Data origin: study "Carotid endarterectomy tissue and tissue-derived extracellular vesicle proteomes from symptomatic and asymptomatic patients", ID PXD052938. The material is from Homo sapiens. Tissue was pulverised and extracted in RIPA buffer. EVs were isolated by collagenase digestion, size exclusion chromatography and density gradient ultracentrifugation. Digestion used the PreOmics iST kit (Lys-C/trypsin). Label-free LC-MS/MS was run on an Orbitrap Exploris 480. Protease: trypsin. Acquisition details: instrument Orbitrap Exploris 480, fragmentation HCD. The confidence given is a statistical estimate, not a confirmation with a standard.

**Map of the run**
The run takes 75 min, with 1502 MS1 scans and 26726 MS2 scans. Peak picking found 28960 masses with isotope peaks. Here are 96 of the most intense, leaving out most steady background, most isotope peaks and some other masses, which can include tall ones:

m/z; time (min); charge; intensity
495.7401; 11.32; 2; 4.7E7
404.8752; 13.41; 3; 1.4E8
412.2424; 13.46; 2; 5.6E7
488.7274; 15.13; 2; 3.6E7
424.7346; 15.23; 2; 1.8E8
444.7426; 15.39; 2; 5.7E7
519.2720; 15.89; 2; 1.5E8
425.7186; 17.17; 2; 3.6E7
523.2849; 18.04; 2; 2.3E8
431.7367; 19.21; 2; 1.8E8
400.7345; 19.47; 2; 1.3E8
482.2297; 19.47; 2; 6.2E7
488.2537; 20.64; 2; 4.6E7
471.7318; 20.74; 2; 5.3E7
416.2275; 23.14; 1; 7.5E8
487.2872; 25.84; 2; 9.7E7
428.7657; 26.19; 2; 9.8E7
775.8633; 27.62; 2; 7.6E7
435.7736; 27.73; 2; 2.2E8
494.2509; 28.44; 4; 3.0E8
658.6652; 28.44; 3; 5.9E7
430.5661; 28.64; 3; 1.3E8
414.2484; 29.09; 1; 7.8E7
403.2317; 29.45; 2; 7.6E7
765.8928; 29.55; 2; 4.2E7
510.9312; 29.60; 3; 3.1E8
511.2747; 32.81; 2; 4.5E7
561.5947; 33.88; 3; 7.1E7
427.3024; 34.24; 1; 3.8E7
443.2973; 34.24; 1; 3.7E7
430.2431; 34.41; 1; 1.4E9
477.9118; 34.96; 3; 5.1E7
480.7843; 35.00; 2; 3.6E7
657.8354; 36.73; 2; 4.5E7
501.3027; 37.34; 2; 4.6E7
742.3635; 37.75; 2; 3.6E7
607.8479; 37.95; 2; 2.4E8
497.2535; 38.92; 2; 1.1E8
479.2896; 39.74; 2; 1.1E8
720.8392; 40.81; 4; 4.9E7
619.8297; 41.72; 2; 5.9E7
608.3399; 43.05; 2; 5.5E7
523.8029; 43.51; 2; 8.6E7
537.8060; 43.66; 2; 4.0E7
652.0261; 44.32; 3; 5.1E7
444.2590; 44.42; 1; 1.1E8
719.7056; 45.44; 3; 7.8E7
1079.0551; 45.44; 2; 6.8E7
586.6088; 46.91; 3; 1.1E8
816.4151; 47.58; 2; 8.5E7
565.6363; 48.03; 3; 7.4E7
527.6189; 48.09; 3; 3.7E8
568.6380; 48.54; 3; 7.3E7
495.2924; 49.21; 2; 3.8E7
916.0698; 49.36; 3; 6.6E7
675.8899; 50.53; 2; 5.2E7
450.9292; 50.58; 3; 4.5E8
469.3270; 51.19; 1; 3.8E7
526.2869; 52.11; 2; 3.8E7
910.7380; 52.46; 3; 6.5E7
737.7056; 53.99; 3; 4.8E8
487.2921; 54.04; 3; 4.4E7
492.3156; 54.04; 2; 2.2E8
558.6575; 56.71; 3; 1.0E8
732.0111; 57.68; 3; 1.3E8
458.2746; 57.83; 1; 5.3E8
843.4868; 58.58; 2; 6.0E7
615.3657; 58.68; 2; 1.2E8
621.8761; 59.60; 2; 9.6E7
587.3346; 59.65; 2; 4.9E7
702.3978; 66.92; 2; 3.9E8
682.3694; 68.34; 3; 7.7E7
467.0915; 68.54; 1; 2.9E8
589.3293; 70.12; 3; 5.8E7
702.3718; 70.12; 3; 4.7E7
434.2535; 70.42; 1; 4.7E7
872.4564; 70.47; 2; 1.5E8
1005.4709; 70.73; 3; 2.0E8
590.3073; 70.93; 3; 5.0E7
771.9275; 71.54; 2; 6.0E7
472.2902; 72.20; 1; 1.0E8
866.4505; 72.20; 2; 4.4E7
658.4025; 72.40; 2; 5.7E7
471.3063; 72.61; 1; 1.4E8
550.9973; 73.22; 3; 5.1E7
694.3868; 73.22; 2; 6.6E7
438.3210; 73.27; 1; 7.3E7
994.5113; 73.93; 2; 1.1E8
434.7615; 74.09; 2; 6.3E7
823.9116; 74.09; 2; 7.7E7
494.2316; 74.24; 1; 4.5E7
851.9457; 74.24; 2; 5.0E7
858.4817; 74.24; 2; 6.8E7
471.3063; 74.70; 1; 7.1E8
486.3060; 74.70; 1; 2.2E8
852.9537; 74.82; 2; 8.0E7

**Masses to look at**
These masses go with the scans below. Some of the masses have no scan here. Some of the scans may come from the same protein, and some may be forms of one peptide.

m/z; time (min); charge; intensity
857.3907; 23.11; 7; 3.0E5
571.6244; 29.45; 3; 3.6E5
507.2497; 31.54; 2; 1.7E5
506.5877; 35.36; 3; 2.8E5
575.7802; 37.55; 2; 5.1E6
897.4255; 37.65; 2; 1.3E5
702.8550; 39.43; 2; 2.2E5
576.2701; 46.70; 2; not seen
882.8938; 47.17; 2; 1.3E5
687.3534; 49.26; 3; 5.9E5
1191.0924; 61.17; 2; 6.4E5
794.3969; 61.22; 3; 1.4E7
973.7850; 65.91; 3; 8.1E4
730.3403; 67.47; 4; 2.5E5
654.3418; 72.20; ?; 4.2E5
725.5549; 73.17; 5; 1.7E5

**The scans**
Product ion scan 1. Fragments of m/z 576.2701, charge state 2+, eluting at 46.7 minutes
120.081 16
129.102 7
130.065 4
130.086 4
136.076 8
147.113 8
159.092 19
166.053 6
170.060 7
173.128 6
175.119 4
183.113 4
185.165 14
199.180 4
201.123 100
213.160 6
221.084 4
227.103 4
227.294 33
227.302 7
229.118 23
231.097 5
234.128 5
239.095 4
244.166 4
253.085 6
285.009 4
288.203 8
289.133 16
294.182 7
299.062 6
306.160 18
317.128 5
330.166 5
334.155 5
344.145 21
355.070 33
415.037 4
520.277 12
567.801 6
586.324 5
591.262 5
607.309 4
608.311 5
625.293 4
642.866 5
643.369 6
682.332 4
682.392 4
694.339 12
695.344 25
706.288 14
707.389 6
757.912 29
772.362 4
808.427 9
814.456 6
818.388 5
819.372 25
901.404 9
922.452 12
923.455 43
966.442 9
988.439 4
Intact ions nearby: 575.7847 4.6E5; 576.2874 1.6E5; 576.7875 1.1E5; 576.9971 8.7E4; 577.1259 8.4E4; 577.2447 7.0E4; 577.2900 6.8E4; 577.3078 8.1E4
Assignment: WFLNGQ[+0.9840]EEK, probability 30% / WFLN[+0.9840]GQEEK, probability 10%
Annotation, taking the likeliest candidate: 120.081 is immonium F, 129.102 is y1-H2O, 130.086 is y1-NH3, 147.113 is y1, 159.092 is immonium W, 306.160 is a2, 334.155 is b2, 344.145 is y6-H2O++, 591.262 is y5, 818.388 is y7

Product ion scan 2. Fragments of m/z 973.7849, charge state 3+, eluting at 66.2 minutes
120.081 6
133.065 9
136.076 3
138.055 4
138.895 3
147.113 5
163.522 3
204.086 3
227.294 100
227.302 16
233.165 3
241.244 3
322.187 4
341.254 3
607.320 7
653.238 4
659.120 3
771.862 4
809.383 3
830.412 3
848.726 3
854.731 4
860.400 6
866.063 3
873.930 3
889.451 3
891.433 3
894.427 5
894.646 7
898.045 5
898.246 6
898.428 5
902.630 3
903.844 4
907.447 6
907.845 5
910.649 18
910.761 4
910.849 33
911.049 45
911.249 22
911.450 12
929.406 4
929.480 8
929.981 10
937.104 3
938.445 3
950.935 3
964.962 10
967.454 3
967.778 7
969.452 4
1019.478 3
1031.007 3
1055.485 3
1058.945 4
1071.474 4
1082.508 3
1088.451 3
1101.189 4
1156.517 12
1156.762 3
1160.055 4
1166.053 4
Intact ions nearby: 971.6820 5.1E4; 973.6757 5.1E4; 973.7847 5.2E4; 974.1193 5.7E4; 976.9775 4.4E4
Assignment: FLDRYFYNQEESVRFDSDVGEFR picked at isotope +1, probability 60%
Annotation: 120.081 is immonium F, 136.076 is immonium Y, 233.165 is a2, 322.187 is y2, 607.320 is y5, 771.862 is y13++, 809.383 is y7, 967.454 is parent-H2O+++, 967.778 is parent-NH3+++, 1055.485 is b16++, 1071.474 is y9, 1156.517 is b18++

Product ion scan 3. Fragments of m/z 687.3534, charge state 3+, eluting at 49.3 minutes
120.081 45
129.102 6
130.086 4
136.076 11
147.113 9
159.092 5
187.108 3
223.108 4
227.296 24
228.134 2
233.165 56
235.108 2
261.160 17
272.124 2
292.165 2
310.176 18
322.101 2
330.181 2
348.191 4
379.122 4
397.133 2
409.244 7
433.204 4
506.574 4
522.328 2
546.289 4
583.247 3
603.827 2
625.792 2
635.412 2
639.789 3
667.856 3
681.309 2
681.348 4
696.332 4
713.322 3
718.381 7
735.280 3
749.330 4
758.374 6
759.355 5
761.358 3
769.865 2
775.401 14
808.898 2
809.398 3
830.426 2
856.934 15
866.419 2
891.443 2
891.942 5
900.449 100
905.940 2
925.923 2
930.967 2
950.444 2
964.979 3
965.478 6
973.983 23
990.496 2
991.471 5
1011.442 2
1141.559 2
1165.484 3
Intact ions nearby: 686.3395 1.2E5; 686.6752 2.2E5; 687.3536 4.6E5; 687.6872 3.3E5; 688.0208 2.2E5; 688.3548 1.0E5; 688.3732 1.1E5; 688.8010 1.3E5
Assignment: LFSYNTQGRDNELLVYK, probability 99%
Annotation: 120.081 is immonium F, 129.102 is y1-H2O, 130.086 is y1-NH3, 136.076 is immonium Y, 147.113 is y1, 233.165 is a2, 235.108 is internal FS, 261.160 is b2, 292.165 is y2-H2O, 310.176 is y2, 330.181 is b3-H2O, 348.191 is b3, 409.244 is y3, 522.328 is y4, 603.827 is y10++, 635.412 is y5, 667.856 is y11++, 681.348 is parent-H2O+++, 713.322 is b12++, 718.381 is y12++, 761.358 is b13-NH3++, 769.865 is b13++, 775.401 is y13++, 856.934 is y14++, 891.443 is y15-H2O++, 891.942 is y15-NH3++, 900.449 is y15++, 964.979 is y16-H2O++, 965.478 is y16-NH3++, 973.983 is y16++

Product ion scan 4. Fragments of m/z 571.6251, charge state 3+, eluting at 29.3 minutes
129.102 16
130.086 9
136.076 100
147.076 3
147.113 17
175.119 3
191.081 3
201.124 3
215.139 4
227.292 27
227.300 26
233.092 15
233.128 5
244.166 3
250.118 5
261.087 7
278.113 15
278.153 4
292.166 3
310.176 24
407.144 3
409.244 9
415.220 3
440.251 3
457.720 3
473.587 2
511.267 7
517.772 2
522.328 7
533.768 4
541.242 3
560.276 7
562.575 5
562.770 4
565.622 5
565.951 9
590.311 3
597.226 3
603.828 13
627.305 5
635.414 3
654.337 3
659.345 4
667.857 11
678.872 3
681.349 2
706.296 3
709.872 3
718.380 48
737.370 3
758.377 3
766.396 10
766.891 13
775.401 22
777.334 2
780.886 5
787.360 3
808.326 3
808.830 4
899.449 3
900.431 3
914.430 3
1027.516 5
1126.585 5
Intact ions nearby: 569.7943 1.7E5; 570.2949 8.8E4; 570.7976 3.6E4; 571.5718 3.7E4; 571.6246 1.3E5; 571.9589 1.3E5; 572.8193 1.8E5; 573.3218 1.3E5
Compared with scan 3, this peptide measures about 347.18 Da lighter. The peaks in common include that scan's y2, y3, y4, y5, y10++, y11++, y12++ and y13++.
Assignment: YNTQGRDNELLVYK, probability 99%
Annotation: 129.102 is y1-H2O, 130.086 is y1-NH3, 136.076 is immonium Y, 147.076 is y2-NH3++, 147.113 is y1, 250.118 is a2, 261.087 is b2-NH3, 278.113 is b2, 292.166 is y2-H2O, 310.176 is y2, 409.244 is y3, 522.328 is y4, 565.622 is parent-H2O+++, 565.951 is parent-NH3+++, 603.828 is y10++, 635.414 is y5, 659.345 is y11-NH3++, 667.857 is y11++, 709.872 is y12-NH3++, 718.380 is y12++, 766.396 is y13-H2O++, 766.891 is y13-NH3++, 775.401 is y13++

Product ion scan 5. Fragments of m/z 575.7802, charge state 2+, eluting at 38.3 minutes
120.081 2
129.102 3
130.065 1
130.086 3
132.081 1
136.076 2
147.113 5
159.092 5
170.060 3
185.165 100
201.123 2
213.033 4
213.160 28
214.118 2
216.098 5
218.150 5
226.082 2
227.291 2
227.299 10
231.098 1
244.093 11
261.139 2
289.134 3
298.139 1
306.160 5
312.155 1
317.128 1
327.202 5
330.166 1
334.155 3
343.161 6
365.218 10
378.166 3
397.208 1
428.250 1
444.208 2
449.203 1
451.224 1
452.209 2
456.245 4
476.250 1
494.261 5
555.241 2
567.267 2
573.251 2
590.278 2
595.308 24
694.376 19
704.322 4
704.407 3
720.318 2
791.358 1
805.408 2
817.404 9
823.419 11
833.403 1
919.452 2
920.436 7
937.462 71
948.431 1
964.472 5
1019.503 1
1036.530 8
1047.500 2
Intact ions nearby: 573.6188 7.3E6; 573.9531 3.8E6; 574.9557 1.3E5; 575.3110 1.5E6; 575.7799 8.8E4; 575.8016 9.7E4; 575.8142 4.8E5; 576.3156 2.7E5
Assignment: WFLNGQEEK, probability 90%
Annotation: 120.081 is immonium F, 129.102 is y1-H2O, 130.086 is y1-NH3, 147.113 is y1, 159.092 is immonium W, 306.160 is a2, 334.155 is b2, 567.267 is parent-NH3++, 573.251 is y5-NH3, 590.278 is y5, 704.322 is y6, 817.404 is y7, 964.472 is y8

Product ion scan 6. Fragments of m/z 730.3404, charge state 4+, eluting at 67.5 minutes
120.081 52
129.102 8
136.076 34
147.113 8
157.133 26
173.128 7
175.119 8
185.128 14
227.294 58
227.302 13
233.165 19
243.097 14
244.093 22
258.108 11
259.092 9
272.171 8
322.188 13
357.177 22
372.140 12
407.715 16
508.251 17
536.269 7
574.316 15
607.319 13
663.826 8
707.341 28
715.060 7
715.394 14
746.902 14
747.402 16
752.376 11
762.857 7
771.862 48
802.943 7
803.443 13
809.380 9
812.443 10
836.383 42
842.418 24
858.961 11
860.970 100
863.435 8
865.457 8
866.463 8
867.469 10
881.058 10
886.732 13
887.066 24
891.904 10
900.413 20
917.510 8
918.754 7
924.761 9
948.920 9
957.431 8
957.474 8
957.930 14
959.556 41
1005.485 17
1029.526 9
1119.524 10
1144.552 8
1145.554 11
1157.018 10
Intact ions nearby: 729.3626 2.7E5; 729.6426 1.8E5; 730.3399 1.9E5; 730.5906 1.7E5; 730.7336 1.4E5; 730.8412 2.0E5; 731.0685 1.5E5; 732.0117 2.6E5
Assignment: FLDRYFYNQEESVRFDSDVGEFR, probability 99%
Annotation: 120.081 is immonium F, 136.076 is immonium Y, 175.119 is y1, 233.165 is a2, 322.188 is y2, 508.251 is y4, 607.319 is y5, 663.826 is y11++, 707.341 is y12++, 762.857 is y13-H2O++, 771.862 is y13++, 809.380 is y7, 836.383 is y14++, 842.418 is b6, 886.732 is y21+++, 887.066 is y21+++ M+1, 891.904 is y15-NH3++, 900.413 is y15++, 948.920 is y16-NH3++, 957.431 is y16++, 957.930 is y16++ M+1, 1005.485 is b7, 1119.524 is b8

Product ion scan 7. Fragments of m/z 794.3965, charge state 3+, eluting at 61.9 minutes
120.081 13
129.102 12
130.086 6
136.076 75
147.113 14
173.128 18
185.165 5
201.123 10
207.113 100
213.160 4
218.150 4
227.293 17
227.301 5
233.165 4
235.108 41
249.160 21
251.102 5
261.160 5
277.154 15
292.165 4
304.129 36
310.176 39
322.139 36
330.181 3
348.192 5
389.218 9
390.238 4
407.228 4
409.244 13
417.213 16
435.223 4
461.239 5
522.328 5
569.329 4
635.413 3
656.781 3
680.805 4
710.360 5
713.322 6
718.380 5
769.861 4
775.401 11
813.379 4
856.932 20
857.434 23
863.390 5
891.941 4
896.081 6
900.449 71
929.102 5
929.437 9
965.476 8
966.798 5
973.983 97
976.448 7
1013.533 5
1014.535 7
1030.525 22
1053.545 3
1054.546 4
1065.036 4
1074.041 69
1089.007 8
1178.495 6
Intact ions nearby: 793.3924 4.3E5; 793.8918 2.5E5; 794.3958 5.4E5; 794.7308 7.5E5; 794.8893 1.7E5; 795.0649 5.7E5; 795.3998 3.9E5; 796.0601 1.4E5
Compared with scan 3, the neutral mass is about 321.13 Da heavier. The peaks in common include scan 3's y3, y4, y5, y12++, y13++, y14++, y15++ and y16++.
Assignment: AYSLFSYNTQGRDNELLVYK, probability 99%
Annotation: 120.081 is immonium F, 129.102 is y1-H2O, 130.086 is y1-NH3, 136.076 is immonium Y, 147.113 is y1, 173.128 is internal SL-CO, 185.165 is internal LV-CO, 201.123 is internal SL, 207.113 is a2, 213.160 is internal LV, 233.165 is internal LF-CO, 235.108 is b2, 251.102 is internal YS, 261.160 is internal LF, 292.165 is y2-H2O, 304.129 is b3-H2O, 310.176 is y2, 322.139 is b3, 330.181 is internal SLF-H2O, 348.192 is internal SLF, 407.228 is a4, 409.244 is y3, 417.213 is b4-H2O, 435.223 is b4, 522.328 is y4, 635.413 is y5, 718.380 is y12++, 775.401 is y13++, 856.932 is y14++, 857.434 is y14++ M+1, 891.941 is y15-NH3++, 900.449 is y15++, 965.476 is y16-NH3++, 973.983 is y16++, 1030.525 is y17++, 1065.036 is y18-H2O++, 1074.041 is y18++

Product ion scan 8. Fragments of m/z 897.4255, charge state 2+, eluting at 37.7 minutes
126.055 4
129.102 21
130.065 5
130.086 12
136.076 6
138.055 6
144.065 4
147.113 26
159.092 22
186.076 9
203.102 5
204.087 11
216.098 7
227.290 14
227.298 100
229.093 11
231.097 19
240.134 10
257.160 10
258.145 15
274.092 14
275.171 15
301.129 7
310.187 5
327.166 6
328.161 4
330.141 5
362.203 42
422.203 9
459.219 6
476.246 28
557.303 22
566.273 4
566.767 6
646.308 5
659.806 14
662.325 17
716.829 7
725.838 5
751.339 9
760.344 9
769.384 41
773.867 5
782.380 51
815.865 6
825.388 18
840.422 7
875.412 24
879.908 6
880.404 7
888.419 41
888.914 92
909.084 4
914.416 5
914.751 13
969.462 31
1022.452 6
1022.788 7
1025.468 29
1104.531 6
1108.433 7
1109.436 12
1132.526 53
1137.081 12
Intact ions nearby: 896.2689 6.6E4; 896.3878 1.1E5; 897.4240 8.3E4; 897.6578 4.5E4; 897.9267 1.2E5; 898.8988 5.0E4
Assignment: TELGRPDAEYWNSQK, probability 99%
Annotation: 129.102 is y1-H2O, 130.086 is y1-NH3, 136.076 is immonium Y, 147.113 is y1, 159.092 is immonium W, 203.102 is a2, 216.098 is internal SQ, 231.097 is b2, 257.160 is y2-H2O, 258.145 is y2-NH3, 275.171 is y2, 301.129 is internal WN, 330.141 is internal NSQ, 362.203 is y3, 459.219 is y4-NH3, 476.246 is y4, 557.303 is b5, 566.767 is b10++, 659.806 is b11++, 662.325 is y5, 716.829 is b12++, 725.838 is y12++, 751.339 is b13-H2O++, 760.344 is b13++, 769.384 is b7, 773.867 is y13-NH3++, 782.380 is y13++, 815.865 is b14-NH3++, 825.388 is y6, 840.422 is b8, 888.419 is parent-H2O++, 888.914 is parent-NH3++, 969.462 is b9, 1025.468 is y8, 1104.531 is a10, 1132.526 is b10

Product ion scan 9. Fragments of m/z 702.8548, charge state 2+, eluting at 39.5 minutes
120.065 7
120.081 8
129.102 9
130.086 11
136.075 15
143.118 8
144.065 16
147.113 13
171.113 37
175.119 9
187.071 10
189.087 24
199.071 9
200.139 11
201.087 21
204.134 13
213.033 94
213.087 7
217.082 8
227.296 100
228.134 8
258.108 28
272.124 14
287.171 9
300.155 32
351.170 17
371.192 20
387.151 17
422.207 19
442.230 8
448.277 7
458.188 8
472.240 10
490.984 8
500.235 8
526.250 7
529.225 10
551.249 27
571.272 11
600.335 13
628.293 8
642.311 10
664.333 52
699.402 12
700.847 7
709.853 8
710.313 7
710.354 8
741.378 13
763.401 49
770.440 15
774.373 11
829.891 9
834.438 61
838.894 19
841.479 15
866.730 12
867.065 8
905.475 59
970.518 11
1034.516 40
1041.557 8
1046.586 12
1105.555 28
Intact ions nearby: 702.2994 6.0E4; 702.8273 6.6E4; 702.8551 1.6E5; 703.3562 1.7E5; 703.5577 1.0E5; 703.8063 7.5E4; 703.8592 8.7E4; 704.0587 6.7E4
Assignment: IGEAEAAVIEAM[+15.9949]GK, probability 99%
Annotation: 129.102 is y1-H2O, 130.086 is y1-NH3, 143.118 is a2, 147.113 is y1, 171.113 is b2, 187.071 is internal GE, 201.087 is internal EA, 204.134 is y2, 258.108 is internal GEA, 272.124 is internal AEA, 287.171 is y3-CH4SO, 300.155 is b3, 351.170 is y3, 371.192 is b4, 387.151 is internal GEAE, 422.207 is y4, 472.240 is a5, 500.235 is b5, 551.249 is y5, 571.272 is b6, 600.335 is y6-CH4SO, 642.311 is b7, 664.333 is y6, 699.402 is y7-CH4SO, 741.378 is b8, 763.401 is y7, 770.440 is y8-CH4SO, 834.438 is y8, 841.479 is y9-CH4SO, 905.475 is y9, 970.518 is y10-CH4SO, 1034.516 is y10, 1041.557 is y11-CH4SO, 1105.555 is y11

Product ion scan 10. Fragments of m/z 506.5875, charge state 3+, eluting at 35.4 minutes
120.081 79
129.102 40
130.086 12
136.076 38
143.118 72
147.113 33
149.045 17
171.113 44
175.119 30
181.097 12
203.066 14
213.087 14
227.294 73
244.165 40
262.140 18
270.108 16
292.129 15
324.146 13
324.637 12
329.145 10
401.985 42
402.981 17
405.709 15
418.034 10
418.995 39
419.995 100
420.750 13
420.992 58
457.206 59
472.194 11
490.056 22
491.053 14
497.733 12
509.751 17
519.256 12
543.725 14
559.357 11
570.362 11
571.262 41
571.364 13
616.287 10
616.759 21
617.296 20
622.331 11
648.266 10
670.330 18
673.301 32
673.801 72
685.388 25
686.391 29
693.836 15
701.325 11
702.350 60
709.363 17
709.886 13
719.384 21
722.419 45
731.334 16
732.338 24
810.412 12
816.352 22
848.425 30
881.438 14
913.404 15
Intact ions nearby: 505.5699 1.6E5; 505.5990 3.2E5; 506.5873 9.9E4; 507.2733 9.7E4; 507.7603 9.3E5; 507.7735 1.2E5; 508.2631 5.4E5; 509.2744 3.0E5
Assignment: HNYGVVESFT[-18.0106]VQR, probability 20% / HNYGVVES[-18.0106]FTVQR, probability 15%
Annotation, taking the likeliest candidate: 120.081 is immonium F, 136.076 is immonium Y, 175.119 is y1, 472.194 is b4, 571.262 is b5, 670.330 is b6, 702.350 is y6-NH3, 719.384 is y6, 848.425 is y7

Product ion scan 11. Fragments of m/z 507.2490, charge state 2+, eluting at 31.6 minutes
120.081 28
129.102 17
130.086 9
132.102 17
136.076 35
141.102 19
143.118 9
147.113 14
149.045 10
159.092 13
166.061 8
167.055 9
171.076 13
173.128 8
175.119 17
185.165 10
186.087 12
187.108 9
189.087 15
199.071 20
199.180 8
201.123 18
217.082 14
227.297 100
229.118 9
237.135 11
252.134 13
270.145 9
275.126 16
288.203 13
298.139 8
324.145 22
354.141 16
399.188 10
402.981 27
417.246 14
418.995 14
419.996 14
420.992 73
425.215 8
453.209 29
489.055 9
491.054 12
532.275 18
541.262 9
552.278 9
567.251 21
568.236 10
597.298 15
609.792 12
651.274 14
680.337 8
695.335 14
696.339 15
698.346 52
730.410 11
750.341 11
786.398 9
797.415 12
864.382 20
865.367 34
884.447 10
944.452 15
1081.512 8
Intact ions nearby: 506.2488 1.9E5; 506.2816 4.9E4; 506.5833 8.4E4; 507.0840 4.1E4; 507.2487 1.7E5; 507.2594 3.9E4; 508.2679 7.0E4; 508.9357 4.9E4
Assignment: ESVTDHVNL, probability 99%
Annotation: 132.102 is y1, 189.087 is a2, 199.071 is b2-H2O, 217.082 is b2, 229.118 is y2-NH3, 298.139 is b3-H2O, 354.141 is internal TDH, 399.188 is b4-H2O, 453.209 is internal VTDH, 597.298 is y5, 651.274 is b6-H2O, 680.337 is y6-H2O, 698.346 is y6, 750.341 is b7-H2O, 797.415 is y7, 864.382 is b8-H2O, 865.367 is b8-NH3, 884.447 is y8

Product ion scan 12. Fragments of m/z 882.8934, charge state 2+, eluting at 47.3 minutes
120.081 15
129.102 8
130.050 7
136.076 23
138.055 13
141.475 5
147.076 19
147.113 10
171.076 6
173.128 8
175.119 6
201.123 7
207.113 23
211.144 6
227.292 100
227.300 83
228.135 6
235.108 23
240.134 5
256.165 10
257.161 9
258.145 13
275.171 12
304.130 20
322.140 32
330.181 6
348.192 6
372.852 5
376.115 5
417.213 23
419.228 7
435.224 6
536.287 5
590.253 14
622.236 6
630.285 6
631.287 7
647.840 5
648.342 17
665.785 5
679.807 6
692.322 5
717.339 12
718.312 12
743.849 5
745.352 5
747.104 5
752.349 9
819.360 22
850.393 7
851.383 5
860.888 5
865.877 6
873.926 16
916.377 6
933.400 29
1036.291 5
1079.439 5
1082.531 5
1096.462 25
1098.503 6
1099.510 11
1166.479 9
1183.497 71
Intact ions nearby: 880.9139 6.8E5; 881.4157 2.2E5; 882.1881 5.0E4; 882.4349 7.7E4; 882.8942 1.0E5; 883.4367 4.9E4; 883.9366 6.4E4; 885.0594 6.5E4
Compared with scan 7, this peptide measures about 616.40 Da lighter. The peaks in common include that scan's b2, b3 and b4. Shifted by that mass, divided by the ion's charge: scan 7's y16++ to 665.785 (y11++ here).
Assignment: AYSLFSYNTQGRDNE, probability 99%
Annotation: 120.081 is immonium F, 130.050 is y1-H2O, 136.076 is immonium Y, 173.128 is internal SL-CO, 201.123 is internal SL, 207.113 is a2, 235.108 is b2, 304.130 is b3-H2O, 322.140 is b3, 330.181 is internal SLF-H2O, 348.192 is internal SLF, 417.213 is b4-H2O, 435.224 is b4, 590.253 is y5, 665.785 is y11++, 718.312 is y6, 752.349 is b13++, 819.360 is y7, 916.377 is y8-NH3, 933.400 is y8, 1079.439 is y9-NH3, 1096.462 is y9, 1166.479 is y10-NH3, 1183.497 is y10

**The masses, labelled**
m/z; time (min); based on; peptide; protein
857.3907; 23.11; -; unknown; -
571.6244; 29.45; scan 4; YNTQGRDNELLVYK; APCS
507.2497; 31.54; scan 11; ESVTDHVNL; APCS
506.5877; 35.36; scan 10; HNYGVVESFT[-18.0106]VQR (only a guess); HLA-DRB1, if the peptide is right
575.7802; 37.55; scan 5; WFLNGQEEK; HLA-DRB1
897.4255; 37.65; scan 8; TELGRPDAEYWNSQK; HLA-DRB1 (or a close relative)
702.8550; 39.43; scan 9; IGEAEAAVIEAM[+15.9949]GK; FLOT2
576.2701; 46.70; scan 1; WFLNGQ[+0.9840]EEK (only a guess); HLA-DRB1, if the peptide is right
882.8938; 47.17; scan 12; AYSLFSYNTQGRDNE; APCS
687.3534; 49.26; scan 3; LFSYNTQGRDNELLVYK; APCS
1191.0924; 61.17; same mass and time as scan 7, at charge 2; AYSLFSYNTQGRDNELLVYK; APCS
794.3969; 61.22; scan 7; AYSLFSYNTQGRDNELLVYK; APCS
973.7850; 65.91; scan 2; FLDRYFYNQEESVRFDSDVGEFR picked at isotope +1 (uncertain); HLA-DRB1, if the peptide is right
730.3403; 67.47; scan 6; FLDRYFYNQEESVRFDSDVGEFR; HLA-DRB1
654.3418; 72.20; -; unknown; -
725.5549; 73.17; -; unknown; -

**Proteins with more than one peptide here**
- Scans 3, 4, 7, 11 and 12: 5 peptides of Serum amyloid P-component (APCS, P02743). These scans cover residues 33-41 and 65-84 of its 223 residues.
- Scans 5, 6 and 8: 3 peptides of HLA class II histocompatibility antigen, DRB1 beta chain (HLA-DRB1, P01911). These scans cover residues 55-77, 80-94 and 160-168 of its 266 residues. 1 of the peptides could also come from a close relative. Scans 1, 2 and 10 may belong here too.